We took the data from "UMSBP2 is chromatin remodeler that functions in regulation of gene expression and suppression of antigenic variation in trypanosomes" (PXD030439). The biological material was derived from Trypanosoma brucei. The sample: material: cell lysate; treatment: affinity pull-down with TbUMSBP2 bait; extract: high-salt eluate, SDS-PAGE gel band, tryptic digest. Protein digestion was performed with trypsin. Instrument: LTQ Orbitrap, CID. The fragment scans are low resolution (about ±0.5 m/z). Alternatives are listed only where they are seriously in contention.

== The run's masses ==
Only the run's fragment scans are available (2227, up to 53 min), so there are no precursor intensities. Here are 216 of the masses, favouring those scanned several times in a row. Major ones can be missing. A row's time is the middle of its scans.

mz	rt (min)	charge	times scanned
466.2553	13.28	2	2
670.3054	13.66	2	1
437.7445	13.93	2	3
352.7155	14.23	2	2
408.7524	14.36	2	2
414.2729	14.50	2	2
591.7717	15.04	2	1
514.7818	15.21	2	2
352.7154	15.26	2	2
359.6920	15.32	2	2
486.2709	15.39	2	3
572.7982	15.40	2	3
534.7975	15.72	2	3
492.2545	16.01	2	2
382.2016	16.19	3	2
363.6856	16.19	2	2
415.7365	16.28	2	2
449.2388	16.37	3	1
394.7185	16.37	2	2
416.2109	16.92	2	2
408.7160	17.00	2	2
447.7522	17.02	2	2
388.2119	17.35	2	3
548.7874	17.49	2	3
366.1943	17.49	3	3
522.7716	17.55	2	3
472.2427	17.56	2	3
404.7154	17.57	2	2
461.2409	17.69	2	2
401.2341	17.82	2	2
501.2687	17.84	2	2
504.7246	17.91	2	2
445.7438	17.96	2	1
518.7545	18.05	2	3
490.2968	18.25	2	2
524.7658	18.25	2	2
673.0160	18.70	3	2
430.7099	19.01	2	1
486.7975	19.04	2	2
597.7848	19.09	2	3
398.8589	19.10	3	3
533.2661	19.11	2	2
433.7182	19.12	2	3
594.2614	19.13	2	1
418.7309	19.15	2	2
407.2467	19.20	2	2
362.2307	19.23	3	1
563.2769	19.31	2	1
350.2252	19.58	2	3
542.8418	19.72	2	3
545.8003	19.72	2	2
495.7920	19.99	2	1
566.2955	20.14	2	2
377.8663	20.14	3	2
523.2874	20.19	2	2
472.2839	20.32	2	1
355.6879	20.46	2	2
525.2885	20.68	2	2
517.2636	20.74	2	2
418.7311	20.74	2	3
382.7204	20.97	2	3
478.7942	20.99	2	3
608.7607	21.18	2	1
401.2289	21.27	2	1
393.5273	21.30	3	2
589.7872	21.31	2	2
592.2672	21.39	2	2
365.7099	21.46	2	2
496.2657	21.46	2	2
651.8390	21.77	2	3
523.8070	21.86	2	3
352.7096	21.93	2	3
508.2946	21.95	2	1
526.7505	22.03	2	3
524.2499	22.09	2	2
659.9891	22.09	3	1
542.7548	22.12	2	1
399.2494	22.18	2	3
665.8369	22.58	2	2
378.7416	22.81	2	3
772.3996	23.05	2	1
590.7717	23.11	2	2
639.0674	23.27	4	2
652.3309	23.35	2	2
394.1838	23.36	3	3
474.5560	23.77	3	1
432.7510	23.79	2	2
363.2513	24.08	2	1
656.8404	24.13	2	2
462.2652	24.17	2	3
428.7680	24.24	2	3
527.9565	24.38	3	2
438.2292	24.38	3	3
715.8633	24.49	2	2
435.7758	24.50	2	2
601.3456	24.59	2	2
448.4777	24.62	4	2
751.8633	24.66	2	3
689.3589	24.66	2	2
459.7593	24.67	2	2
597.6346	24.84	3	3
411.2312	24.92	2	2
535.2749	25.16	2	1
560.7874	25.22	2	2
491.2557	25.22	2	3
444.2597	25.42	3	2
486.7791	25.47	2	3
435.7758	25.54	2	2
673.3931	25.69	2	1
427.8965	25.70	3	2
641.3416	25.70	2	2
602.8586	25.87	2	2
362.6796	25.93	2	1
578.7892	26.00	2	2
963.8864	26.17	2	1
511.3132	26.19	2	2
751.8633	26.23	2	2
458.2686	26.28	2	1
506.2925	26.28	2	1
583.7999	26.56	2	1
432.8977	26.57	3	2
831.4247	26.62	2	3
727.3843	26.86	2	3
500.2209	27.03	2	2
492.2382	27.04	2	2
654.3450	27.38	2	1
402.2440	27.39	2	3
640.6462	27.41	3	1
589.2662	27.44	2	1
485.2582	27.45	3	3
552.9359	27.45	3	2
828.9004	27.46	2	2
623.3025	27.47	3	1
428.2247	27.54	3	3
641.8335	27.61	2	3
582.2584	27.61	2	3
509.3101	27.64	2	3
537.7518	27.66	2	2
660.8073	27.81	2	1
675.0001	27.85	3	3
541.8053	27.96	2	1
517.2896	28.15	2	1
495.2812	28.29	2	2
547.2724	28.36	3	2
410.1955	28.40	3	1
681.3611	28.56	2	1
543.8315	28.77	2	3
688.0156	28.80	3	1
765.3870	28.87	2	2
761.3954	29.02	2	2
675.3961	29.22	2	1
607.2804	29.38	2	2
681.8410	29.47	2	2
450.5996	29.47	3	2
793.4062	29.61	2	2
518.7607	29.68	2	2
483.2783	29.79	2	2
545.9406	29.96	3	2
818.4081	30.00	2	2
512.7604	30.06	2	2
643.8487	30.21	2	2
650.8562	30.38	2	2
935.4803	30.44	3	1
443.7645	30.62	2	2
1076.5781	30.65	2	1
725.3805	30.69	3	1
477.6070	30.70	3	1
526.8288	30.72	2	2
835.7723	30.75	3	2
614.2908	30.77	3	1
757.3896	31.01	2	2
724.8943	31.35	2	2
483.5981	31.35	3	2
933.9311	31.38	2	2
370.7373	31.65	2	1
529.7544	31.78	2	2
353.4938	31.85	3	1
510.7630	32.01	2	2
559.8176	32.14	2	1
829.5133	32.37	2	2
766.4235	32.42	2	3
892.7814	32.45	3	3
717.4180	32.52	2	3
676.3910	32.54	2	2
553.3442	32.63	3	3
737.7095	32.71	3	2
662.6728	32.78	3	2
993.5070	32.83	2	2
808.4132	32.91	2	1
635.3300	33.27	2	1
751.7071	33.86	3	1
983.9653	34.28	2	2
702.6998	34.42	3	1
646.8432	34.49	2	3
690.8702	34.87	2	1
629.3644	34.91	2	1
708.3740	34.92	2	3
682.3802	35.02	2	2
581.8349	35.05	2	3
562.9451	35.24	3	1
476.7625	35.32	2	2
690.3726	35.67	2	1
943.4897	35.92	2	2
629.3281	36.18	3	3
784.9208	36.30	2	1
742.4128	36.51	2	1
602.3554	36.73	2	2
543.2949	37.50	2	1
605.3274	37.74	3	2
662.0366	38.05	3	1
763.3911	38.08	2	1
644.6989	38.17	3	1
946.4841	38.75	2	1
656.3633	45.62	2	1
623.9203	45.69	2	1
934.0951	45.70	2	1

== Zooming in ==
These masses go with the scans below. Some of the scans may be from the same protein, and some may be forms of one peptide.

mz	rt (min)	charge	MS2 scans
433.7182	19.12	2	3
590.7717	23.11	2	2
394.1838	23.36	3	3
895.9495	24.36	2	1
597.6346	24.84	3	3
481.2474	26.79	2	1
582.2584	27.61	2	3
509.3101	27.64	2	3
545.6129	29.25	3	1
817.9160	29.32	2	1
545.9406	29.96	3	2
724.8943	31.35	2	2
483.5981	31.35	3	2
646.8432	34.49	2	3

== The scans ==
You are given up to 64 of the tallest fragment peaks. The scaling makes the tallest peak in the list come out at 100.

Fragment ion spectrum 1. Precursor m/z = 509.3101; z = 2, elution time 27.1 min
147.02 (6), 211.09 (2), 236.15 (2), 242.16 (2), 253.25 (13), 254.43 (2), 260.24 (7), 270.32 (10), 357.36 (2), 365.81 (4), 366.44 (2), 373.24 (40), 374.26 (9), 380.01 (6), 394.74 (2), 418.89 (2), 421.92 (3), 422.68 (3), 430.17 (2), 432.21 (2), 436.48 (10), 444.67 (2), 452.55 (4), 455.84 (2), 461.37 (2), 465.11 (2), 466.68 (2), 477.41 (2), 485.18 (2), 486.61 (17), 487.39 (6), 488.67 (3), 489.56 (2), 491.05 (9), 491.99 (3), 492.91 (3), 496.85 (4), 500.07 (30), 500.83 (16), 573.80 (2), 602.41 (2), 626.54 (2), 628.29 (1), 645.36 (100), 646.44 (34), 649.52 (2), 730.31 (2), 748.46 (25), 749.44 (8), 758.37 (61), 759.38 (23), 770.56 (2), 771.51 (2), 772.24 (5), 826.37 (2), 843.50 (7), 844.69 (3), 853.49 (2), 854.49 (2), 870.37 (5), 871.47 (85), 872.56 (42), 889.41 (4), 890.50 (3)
Marked peaks:
147.02,y1
253.25,b2-NH3
260.24,y2
270.32,b2
373.24,y3
374.26,y3 M+1
436.48,b7(2+)
500.07,precursor-H2O(2+)
645.36,b5
646.44,b5 M+1
748.46,y6
749.44,y6 M+1
758.37,b6
759.38,b6 M+1
843.50,a7
871.47,b7
872.56,b7 M+1
Suggested sequence: LRPYDIIK
Assignment confidence: 99%
Other contenders: none in contention
Source protein: S-adenosylmethionine synthase (Tb06.30P15.610, Q586G3)

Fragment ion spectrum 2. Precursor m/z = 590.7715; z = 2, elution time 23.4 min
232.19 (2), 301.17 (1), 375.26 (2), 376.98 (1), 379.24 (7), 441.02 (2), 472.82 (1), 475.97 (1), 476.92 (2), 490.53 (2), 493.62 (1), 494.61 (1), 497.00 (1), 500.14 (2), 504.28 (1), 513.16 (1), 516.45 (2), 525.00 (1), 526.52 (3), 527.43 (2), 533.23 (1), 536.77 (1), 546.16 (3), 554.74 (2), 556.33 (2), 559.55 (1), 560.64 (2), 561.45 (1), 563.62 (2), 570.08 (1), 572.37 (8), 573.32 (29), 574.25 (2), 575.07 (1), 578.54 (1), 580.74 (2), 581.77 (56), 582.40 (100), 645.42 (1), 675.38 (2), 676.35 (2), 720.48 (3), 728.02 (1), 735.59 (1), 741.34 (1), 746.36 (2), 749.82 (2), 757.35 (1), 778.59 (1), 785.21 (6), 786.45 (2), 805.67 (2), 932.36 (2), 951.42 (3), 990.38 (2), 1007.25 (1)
Marked peaks:
379.24,y3
441.02,y7(2+)
573.32,y5
574.25,y5 M+1
581.77,precursor-H2O(2+)
720.48,y6
785.21,b7-NH3
932.36,b8-NH3
951.42,y8
Suggested sequence: QTAC(+57.02)FGHFGR
Assignment confidence: 99%
Other contenders: none in contention
Source protein: S-adenosylmethionine synthase (Tb06.30P15.610, Q586G3)

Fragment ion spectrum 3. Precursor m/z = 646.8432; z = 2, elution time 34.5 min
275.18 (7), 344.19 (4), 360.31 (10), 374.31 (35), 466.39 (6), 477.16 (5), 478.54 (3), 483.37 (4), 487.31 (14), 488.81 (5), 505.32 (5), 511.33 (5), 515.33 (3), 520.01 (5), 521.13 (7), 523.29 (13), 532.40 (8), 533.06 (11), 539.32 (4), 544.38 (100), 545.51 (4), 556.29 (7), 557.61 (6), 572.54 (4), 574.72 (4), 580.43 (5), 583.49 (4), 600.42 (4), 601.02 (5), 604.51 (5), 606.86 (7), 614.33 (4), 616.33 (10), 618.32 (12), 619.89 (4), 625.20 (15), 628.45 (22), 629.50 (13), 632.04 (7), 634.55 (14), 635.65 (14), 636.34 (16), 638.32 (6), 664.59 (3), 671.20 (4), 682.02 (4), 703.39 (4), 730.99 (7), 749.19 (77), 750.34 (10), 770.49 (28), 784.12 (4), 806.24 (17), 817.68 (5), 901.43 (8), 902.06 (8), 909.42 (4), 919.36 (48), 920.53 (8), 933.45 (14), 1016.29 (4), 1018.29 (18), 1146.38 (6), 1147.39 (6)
Marked peaks:
275.18,y2
360.31,b3
374.31,y3
487.31,y4
523.29,b4
544.38,y5
545.51,y5 M+1
618.32,b5-H2O
636.34,b5
749.19,b6
750.34,b6 M+1
770.49,y7
806.24,b7
901.43,b8-H2O
919.36,b8
920.53,b8 M+1
933.45,y8
1018.29,b9
Suggested sequence: DDEYILGIVQK
Assignment confidence: 99%
Other contenders: none in contention
Source protein: S-adenosylmethionine synthase (Tb06.30P15.610, Q586G3)

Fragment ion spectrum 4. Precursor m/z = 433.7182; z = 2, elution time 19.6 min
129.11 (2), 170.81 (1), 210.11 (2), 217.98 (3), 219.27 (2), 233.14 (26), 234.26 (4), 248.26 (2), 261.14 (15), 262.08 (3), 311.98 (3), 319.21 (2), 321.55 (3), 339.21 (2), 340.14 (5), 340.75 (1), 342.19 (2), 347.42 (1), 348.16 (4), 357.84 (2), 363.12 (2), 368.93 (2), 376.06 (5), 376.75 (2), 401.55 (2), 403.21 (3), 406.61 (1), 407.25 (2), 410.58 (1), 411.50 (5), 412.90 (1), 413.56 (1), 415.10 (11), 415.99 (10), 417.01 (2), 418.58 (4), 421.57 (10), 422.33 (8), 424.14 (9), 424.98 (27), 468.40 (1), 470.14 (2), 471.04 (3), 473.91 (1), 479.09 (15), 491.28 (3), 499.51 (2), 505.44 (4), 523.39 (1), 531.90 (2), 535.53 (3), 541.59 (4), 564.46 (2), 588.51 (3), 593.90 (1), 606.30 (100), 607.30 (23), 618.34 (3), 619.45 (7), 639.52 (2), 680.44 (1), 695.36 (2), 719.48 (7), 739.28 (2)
Marked peaks:
233.14,a2
261.14,b2
348.16,a3
376.06,b3
424.98,precursor-H2O(2+)
491.28,y4
505.44,b4
606.30,y5
607.30,y5 M+1
619.45,b5
719.48,y6
Suggested sequence: FLDENTK
Assignment confidence: 95%
Other contenders: none in contention
Source protein: S-adenosylmethionine synthase (Tb06.30P15.610, Q586G3)

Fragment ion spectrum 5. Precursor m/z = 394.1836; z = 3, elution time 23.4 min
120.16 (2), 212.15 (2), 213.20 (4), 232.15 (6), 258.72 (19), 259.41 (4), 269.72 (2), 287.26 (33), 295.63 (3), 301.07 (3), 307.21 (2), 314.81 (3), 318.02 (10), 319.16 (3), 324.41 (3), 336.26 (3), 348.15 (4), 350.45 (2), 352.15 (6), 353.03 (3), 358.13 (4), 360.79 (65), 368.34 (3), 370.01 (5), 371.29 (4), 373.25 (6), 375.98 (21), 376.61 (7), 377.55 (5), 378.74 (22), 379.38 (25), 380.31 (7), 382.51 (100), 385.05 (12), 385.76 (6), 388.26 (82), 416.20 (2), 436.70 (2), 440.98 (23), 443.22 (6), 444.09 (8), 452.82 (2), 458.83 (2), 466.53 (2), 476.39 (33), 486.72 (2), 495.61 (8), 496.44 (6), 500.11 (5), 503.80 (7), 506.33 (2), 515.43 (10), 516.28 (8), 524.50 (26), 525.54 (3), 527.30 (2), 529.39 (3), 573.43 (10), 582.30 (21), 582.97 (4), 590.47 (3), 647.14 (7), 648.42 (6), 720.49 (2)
The same neutral mass as scan 2, at another charge and at about the same time. The peaks in common include scan 2's y3, y5, y6 and y7(2+).
Marked peaks:
120.16,imm F
232.15,y2
258.72,y4(2+)
287.26,y5(2+)
301.07,b3
318.02,y8(3+)
360.79,y6(2+)
379.38,y3
380.31,y3 M+1
388.26,precursor-H2O(3+)
440.98,y7(2+)
444.09,b4-NH3
476.39,y8(2+)
573.43,y5
720.49,y6
Suggested sequence: QTAC(+57.02)FGHFGR
Assignment confidence: 99%
Other contenders: none in contention
Source protein: S-adenosylmethionine synthase (Tb06.30P15.610, Q586G3)

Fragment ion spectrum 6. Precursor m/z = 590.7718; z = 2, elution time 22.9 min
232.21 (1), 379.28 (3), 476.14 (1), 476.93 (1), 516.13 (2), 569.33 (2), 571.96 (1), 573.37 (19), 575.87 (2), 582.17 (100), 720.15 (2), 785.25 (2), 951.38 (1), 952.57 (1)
Same neutral mass as scan 5, at another charge. Recurring here: that scan's y2, y3, y5 and y6.
Marked peaks:
232.21,y2
379.28,y3
573.37,y5
582.17,precursor-H2O(2+)
720.15,y6
Suggested sequence: QTAC(+57.02)FGHFGR
Assignment confidence: 99%
Other contenders: none in contention
Source protein: S-adenosylmethionine synthase (Tb06.30P15.610, Q586G3)

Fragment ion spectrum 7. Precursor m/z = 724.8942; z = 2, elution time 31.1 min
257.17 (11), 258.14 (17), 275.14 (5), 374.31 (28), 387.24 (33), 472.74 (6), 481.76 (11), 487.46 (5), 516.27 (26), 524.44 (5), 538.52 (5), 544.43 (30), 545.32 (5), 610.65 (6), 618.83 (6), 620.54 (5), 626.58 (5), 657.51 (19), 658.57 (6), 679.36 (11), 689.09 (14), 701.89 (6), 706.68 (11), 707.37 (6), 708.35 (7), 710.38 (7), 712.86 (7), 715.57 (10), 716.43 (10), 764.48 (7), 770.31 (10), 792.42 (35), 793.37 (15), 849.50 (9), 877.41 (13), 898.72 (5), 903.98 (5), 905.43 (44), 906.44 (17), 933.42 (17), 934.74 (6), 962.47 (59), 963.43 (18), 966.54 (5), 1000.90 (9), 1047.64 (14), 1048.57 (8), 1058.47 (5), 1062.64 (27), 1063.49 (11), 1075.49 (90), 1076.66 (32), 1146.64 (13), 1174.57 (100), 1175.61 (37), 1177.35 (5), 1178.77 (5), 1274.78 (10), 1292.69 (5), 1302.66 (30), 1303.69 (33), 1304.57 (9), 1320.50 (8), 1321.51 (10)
Against scan 3, this peptide measures about 156.10 Da heavier. The peaks in common include scan 3's y2, y3, y4, y5, y7 and y8. Shifted by that mass: that scan's b3 to 516.27 (b4 here), b4 to 679.36 (b5 here), b5 to 792.42 (b6 here), b6 to 905.43 (b7 here), b7 to 962.47 (b8 here).
Marked peaks:
257.17,y2-H2O
258.14,y2-NH3
275.14,y2
374.31,y3
387.24,b3
481.76,b8(2+)
487.46,y4
516.27,b4
544.43,y5
545.32,y5 M+1
657.51,y6
658.57,y6 M+1
679.36,b5
764.48,a6
770.31,y7
792.42,b6
793.37,b6 M+1
877.41,a7
905.43,b7
906.44,b7 M+1
933.42,y8
962.47,b8
963.43,b8 M+1
1047.64,a9
1058.47,b9-NH3
1062.64,y9
1063.49,y9 M+1
1075.49,b9
1076.66,b9 M+1
1146.64,a10
1174.57,b10
1175.61,b10 M+1
1274.78,a11 or y11-H2O
1292.69,y11
1302.66,b11
Suggested sequence: RDDEYILGIVQK
Assignment confidence: 99%
Other contenders: none in contention
Source protein: S-adenosylmethionine synthase (Tb06.30P15.610, Q586G3)

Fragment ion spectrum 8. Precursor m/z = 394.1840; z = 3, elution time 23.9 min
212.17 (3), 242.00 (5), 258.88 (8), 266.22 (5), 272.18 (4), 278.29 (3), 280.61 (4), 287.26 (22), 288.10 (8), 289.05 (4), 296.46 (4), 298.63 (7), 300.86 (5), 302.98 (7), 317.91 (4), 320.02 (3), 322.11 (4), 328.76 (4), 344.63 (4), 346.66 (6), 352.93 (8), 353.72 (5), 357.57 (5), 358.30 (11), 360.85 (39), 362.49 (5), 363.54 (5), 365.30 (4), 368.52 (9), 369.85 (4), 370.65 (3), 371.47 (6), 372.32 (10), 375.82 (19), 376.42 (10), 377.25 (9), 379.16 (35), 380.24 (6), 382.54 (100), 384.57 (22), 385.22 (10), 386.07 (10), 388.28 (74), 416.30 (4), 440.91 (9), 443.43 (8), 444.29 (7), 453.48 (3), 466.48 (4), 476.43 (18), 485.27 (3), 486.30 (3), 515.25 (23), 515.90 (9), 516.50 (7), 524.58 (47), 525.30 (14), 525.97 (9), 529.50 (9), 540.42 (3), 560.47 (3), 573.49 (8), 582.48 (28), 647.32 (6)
Same precursor as scan 5. Shared peaks include scan 5's y3, y5(2+), y6(2+), y7(2+) and y8(2+).
Marked peaks:
287.26,y5(2+)
360.85,y6(2+)
379.16,y3
380.24,y3 M+1
388.28,precursor-H2O(3+)
440.91,y7(2+)
476.43,y8(2+)
Suggested sequence: QTAC(+57.02)FGHFGR
Assignment confidence: 98%
Other contenders: none in contention
Source protein: S-adenosylmethionine synthase (Tb06.30P15.610, Q586G3)

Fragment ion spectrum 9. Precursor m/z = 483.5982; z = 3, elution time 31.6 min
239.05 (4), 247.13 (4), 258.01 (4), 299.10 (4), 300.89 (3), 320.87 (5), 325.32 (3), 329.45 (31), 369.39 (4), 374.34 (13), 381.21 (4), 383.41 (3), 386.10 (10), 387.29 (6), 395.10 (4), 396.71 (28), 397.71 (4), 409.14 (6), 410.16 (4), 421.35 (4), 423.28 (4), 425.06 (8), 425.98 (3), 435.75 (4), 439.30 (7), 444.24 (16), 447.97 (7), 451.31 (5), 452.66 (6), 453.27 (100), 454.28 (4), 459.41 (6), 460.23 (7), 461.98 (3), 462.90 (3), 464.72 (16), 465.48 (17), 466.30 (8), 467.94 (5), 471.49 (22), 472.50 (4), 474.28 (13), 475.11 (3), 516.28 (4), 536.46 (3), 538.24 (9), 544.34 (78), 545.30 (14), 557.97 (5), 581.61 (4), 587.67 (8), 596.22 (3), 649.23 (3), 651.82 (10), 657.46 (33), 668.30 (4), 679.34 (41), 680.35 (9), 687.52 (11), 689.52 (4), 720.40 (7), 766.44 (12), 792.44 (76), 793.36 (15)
Same neutral mass as scan 7, at another charge. Recurring here: that scan's b4, b5, b6, y3, y5 and y6.
Marked peaks:
329.45,y6(2+)
374.34,y3
386.10,y7(2+)
396.71,b6(2+)
444.24,b7-H2O(2+)
453.27,b7(2+)
516.28,b4
538.24,b9(2+)
544.34,y5
545.30,y5 M+1
651.82,b11(2+)
657.46,y6
679.34,b5
680.35,b5 M+1
792.44,b6
793.36,b6 M+1
Suggested sequence: RDDEYILGIVQK
Assignment confidence: 99%
Other contenders: none in contention
Source protein: S-adenosylmethionine synthase (Tb06.30P15.610, Q586G3)

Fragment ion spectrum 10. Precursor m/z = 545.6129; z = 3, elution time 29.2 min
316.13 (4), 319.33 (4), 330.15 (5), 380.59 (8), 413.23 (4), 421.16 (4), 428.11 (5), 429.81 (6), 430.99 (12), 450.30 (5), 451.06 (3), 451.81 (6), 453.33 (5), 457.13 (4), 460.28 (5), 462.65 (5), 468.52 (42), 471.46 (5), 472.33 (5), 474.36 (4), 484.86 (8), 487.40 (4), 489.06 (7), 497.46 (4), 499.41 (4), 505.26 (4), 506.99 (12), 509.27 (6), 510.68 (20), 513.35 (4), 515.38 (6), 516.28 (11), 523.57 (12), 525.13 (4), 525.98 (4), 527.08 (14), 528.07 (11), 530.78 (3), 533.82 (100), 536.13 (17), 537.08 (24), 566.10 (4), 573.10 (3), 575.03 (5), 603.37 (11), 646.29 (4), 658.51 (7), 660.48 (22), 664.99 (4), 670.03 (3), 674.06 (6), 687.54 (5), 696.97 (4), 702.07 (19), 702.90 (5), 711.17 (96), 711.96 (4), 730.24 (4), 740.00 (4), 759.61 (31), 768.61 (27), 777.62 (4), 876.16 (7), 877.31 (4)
Marked peaks:
380.59,y6(2+)
468.52,y13-H2O(3+)
487.40,b5
510.68,y9(2+)
603.37,y11(2+)
658.51,y5
660.48,y12(2+)
702.07,y13-H2O(2+)
711.17,y13(2+)
759.61,y6
768.61,y14(2+)
Suggested sequence: VDTNGKGGFTWEVPK
Assignment confidence: 99%
Other contenders: none in contention
Source protein: S-adenosylmethionine synthase (Tb06.30P15.610, Q586G3)

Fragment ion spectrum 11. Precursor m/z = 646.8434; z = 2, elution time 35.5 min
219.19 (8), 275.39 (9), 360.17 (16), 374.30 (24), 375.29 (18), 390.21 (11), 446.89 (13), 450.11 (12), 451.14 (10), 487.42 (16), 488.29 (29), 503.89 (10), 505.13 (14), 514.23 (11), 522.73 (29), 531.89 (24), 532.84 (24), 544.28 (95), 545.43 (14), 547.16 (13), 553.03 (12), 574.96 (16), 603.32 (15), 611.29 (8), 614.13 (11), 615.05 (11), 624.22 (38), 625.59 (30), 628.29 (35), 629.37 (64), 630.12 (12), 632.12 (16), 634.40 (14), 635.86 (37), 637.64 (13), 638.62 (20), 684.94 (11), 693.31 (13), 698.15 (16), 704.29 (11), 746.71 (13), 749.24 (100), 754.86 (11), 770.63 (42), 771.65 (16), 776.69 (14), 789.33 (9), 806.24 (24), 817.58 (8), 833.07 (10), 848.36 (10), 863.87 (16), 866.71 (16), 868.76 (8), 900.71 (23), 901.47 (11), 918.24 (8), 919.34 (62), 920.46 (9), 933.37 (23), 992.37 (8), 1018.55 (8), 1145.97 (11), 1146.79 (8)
The same precursor as scan 3. Shared peaks include that scan's b7, b8, b9, y3, y4, y5, y7 and y8.
Marked peaks:
360.17,b3
374.30,y3
487.42,y4
505.13,b4-H2O
531.89,y9(2+)
544.28,y5
545.43,y5 M+1
635.86,b5
637.64,precursor-H2O(2+)
749.24,b6
770.63,y7
771.65,y7 M+1
806.24,b7
919.34,b8
920.46,b8 M+1
933.37,y8
1018.55,b9
Suggested sequence: DDEYILGIVQK
Assignment confidence: 99%
Other contenders: none in contention
Source protein: S-adenosylmethionine synthase (Tb06.30P15.610, Q586G3)

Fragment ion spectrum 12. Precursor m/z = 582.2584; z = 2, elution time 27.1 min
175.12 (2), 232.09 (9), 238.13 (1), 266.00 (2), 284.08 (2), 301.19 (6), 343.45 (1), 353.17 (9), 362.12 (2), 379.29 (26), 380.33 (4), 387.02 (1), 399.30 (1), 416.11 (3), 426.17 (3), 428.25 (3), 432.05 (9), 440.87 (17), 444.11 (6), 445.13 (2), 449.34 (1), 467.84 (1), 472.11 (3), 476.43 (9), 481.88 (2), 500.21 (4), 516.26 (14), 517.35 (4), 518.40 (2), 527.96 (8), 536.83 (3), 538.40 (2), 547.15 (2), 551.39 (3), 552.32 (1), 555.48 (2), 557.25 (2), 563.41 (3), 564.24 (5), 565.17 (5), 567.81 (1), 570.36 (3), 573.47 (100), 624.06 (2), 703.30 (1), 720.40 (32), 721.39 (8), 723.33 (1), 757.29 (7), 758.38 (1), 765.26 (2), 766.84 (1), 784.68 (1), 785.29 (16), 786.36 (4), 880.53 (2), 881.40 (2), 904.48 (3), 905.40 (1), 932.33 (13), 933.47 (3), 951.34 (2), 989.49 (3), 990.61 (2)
Compared with scan 2, the neutral mass is about 17.03 Da lighter. The peaks in common include that scan's y3, y6, y7(2+) and y8.
Marked peaks:
175.12,y1
232.09,y2
284.08,b3
379.29,y3
380.33,y3 M+1
416.11,a4
426.17,b4-H2O
440.87,y7(2+)
444.11,b4
445.13,b4 M+1
476.43,y8(2+)
516.26,y4
517.35,y4 M+1
573.47,precursor-H2O(2+)
720.40,y6
721.39,y6 M+1
757.29,a7
785.29,b7
786.36,b7 M+1
880.53,y7
881.40,y7 M+1
932.33,b8
951.34,y8
989.49,b9
990.61,b9 M+1
Suggested sequence: (-17.03)-QTAC(+57.02)FGHFGR
Assignment confidence: 99%
Other contenders: none in contention
Source protein: S-adenosylmethionine synthase (Tb06.30P15.610, Q586G3)

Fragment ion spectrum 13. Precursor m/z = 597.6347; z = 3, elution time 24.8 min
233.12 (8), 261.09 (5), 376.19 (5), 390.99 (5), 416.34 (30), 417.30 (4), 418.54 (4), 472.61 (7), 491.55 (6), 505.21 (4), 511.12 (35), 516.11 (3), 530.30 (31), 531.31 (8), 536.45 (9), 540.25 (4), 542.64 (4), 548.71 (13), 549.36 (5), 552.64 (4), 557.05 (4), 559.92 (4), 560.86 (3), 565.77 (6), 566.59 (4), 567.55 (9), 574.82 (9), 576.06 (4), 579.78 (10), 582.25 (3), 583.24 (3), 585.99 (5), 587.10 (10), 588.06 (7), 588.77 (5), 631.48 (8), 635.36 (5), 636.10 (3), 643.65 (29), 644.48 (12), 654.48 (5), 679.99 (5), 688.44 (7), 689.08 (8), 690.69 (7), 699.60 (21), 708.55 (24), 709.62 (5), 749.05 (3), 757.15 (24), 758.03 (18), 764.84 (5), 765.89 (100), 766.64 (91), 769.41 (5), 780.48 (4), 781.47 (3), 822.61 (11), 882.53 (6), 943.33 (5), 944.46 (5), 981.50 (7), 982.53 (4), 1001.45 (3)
Marked peaks:
376.19,b3
390.99,y7(2+)
416.34,y4
417.30,y4 M+1
511.12,y13(3+)
530.30,y5
531.31,y5 M+1
536.45,y9(2+)
548.71,y14(3+)
574.82,b9(2+)
587.10,y10(2+)
631.48,b10(2+)
643.65,y6 or y11(2+)
688.44,b11(2+)
699.60,y12-H2O(2+)
708.55,y12(2+)
757.15,y13-H2O(2+)
765.89,y13(2+)
822.61,y14(2+)
Suggested sequence: FLDENTKYHLNPSGR
Assignment confidence: 99%
Other contenders: none in contention
Source protein: S-adenosylmethionine synthase (Tb06.30P15.610, Q586G3)

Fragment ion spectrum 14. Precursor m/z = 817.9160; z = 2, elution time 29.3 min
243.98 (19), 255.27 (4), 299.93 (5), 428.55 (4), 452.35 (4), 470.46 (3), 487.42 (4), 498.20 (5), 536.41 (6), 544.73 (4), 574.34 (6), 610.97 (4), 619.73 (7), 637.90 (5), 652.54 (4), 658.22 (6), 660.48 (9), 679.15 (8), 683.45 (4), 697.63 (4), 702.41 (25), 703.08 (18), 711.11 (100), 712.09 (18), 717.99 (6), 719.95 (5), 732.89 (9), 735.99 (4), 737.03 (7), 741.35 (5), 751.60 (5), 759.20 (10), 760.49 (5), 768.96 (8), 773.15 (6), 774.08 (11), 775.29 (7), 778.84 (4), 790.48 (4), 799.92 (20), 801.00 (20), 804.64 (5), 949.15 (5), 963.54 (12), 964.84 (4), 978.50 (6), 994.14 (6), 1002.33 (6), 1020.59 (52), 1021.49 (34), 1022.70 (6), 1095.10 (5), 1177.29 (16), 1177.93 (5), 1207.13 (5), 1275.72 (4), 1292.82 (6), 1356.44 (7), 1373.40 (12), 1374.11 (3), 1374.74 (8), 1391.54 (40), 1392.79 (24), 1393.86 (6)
The same neutral mass as scan 10, in a different charge state and at about the same time. The peaks in common include that scan's y5, y6 and y12(2+).
Marked peaks:
243.98,y2
658.22,y5
660.48,y12(2+)
711.11,y13(2+) or b8-H2O
741.35,y6-H2O
759.20,y6
963.54,y8
1002.33,y9-H2O
1020.59,y9
1021.49,y9 M+1
1373.40,b13-H2O
1391.54,b13
Suggested sequence: VDTNGKGGFTWEVPK
Assignment confidence: 99%
Other contenders: none in contention
Source protein: S-adenosylmethionine synthase (Tb06.30P15.610, Q586G3)

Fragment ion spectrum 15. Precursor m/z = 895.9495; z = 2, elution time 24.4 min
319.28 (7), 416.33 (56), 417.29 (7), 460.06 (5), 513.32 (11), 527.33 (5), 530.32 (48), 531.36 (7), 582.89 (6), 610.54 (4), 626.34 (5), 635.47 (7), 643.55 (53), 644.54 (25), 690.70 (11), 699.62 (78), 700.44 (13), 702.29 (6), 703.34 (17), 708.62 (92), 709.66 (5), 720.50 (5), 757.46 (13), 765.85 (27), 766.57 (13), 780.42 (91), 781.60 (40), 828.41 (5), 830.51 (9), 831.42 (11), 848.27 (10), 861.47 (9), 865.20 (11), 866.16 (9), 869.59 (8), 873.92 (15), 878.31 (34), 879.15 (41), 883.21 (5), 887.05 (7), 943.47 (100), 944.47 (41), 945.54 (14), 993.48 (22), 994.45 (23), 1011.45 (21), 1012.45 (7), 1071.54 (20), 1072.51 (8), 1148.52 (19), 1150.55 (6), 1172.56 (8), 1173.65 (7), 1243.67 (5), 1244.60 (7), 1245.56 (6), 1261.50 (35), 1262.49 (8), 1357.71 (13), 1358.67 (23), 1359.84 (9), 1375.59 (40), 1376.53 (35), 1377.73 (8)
The same neutral mass as scan 13, in a different charge state and at about the same time. Shared peaks include that scan's y4, y5, y12(2+) and y13(2+).
Marked peaks:
319.28,y3
416.33,y4
417.29,y4 M+1
513.32,y5-NH3
527.33,y9-H2O(2+)
530.32,y5
531.36,y5 M+1
626.34,y6-NH3
702.29,b6-H2O
703.34,b6-NH3
708.62,y12(2+)
720.50,b6
765.85,y13(2+)
780.42,y7
781.60,y7 M+1
831.42,b7-NH3
848.27,b7
887.05,precursor-H2O(2+)
943.47,y8
944.47,y8 M+1
993.48,b8-H2O
994.45,b8-NH3
1011.45,b8
1012.45,b8 M+1
1071.54,y9
1072.51,y9 M+1
1148.52,b9
1172.56,y10
1173.65,y10 M+1
1243.67,b10-H2O
1244.60,b10-NH3
1245.56,b10-NH3 M+1
1261.50,b10
1262.49,b10 M+1
1357.71,b11-H2O
1358.67,b11-NH3
1359.84,b11-NH3 M+1
1375.59,b11
1376.53,b11 M+1
Suggested sequence: FLDENTKYHLNPSGR
Assignment confidence: 99%
Other contenders: none in contention
Source protein: S-adenosylmethionine synthase (Tb06.30P15.610, Q586G3)

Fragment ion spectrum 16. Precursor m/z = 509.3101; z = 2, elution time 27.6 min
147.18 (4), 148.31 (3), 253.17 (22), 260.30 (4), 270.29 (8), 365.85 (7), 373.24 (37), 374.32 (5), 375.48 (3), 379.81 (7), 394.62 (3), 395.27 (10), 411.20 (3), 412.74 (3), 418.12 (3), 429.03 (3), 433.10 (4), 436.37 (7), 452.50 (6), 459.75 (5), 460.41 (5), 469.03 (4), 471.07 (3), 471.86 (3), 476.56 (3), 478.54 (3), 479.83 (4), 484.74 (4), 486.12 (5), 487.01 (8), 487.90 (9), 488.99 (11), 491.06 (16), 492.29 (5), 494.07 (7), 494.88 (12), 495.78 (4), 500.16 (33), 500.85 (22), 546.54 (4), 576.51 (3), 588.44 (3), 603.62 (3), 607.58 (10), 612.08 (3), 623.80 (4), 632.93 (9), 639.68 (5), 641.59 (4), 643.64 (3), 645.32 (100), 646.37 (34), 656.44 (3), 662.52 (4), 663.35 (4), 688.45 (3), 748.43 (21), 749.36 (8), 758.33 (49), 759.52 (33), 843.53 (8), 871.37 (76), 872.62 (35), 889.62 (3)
Same precursor as scan 1. Shared peaks include that scan's b2, b5, b6, b7, y1, y2, y3 and y6.
Marked peaks:
147.18,y1
253.17,b2-NH3
260.30,y2
270.29,b2
373.24,y3
374.32,y3 M+1
500.16,precursor-H2O(2+)
645.32,b5
646.37,b5 M+1
748.43,y6
749.36,y6 M+1
758.33,b6
843.53,a7
871.37,b7
Suggested sequence: LRPYDIIK
Assignment confidence: 99%
Other contenders: none in contention
Source protein: S-adenosylmethionine synthase (Tb06.30P15.610, Q586G3)

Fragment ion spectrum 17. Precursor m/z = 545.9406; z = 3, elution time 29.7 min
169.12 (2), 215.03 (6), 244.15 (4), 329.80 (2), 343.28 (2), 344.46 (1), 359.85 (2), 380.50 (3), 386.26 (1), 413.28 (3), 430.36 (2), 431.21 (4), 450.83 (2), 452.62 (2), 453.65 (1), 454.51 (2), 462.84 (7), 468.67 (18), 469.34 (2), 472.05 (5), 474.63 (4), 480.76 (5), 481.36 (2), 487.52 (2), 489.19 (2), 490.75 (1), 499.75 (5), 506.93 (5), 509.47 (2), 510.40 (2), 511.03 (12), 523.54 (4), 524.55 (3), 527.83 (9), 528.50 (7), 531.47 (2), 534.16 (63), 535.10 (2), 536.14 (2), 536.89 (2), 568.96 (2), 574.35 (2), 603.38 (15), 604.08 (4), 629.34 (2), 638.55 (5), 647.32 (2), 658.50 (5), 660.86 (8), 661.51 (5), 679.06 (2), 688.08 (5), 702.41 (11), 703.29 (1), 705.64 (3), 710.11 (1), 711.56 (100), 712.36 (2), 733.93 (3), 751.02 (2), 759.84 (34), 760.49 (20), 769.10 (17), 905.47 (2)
Against scan 14, this peptide measures about 0.98 Da heavier. Shared peaks include that scan's y2, y5 and y12(2+).
Marked peaks:
215.03,b2
244.15,y2
329.80,y5(2+)
413.28,b4-H2O
431.21,b4
468.67,y13-H2O(3+)
511.03,y9(2+)
603.38,y11(2+)
658.50,y5
660.86,y12(2+)
702.41,y13-H2O(2+) or a8
711.56,y13(2+)
759.84,y14-H2O(2+) or y6
769.10,y14(2+)
Suggested sequence: VDTN(+0.98)GKGGFTWEVPK
Assignment confidence: 98%
Other contenders: none in contention
Source protein: S-adenosylmethionine synthase (Tb06.30P15.610, Q586G3)

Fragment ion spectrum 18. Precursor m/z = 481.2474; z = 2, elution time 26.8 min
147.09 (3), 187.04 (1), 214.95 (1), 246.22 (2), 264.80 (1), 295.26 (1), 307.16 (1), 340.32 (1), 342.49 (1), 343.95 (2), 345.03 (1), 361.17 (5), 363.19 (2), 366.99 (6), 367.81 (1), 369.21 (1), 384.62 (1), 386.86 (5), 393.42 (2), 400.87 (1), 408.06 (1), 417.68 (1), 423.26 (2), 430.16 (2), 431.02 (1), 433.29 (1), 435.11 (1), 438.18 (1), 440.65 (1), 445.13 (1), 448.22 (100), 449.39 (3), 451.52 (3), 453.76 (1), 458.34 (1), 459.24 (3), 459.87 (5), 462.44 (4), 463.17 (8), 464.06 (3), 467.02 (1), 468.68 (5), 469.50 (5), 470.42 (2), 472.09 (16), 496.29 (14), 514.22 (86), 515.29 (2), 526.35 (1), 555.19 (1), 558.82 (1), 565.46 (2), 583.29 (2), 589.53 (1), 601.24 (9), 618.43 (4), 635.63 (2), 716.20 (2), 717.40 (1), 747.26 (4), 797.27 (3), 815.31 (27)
Marked peaks:
147.09,y1
246.22,y2
361.17,y3
430.16,y4-H2O
448.22,y4
449.39,y4 M+1
472.09,precursor-H2O(2+)
496.29,b5-H2O
514.22,b5
515.29,b5 M+1
583.29,b6-H2O
601.24,b6
618.43,y6
716.20,b7
717.40,b7 M+1
747.26,y7
797.27,b8-H2O
815.31,b8
Suggested sequence: TLEGLSDVQ
Assignment confidence: 99%
Other contenders: none in contention
Source protein: S-adenosylmethionine synthase (Tb06.30P15.610, Q586G3)

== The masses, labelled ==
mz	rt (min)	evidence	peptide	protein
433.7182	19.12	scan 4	FLDENTK	Tb06.30P15.610
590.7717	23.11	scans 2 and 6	QTAC(+57.02)FGHFGR	Tb06.30P15.610
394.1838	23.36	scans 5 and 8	QTAC(+57.02)FGHFGR	Tb06.30P15.610
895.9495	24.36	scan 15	FLDENTKYHLNPSGR	Tb06.30P15.610
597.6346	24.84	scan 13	FLDENTKYHLNPSGR	Tb06.30P15.610
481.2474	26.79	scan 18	TLEGLSDVQ	Tb06.30P15.610
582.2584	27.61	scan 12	(-17.03)-QTAC(+57.02)FGHFGR	Tb06.30P15.610
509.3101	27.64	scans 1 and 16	LRPYDIIK	Tb06.30P15.610
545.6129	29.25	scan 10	VDTNGKGGFTWEVPK	Tb06.30P15.610
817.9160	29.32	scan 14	VDTNGKGGFTWEVPK	Tb06.30P15.610
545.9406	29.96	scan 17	VDTN(+0.98)GKGGFTWEVPK	Tb06.30P15.610
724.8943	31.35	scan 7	RDDEYILGIVQK	Tb06.30P15.610
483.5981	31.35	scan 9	RDDEYILGIVQK	Tb06.30P15.610
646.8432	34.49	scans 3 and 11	DDEYILGIVQK	Tb06.30P15.610

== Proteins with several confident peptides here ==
- Scans 1, 2, 3, 4, 5, 6, 7, 8, 9, 10, 11, 12, 13, 14, 15, 16, 17 and 18: 8 peptides of S-adenosylmethionine synthase (Tb06.30P15.610, Q586G3). These scans cover residues 226-240, 331-342, 346-353 and 364-397 of its 397 residues.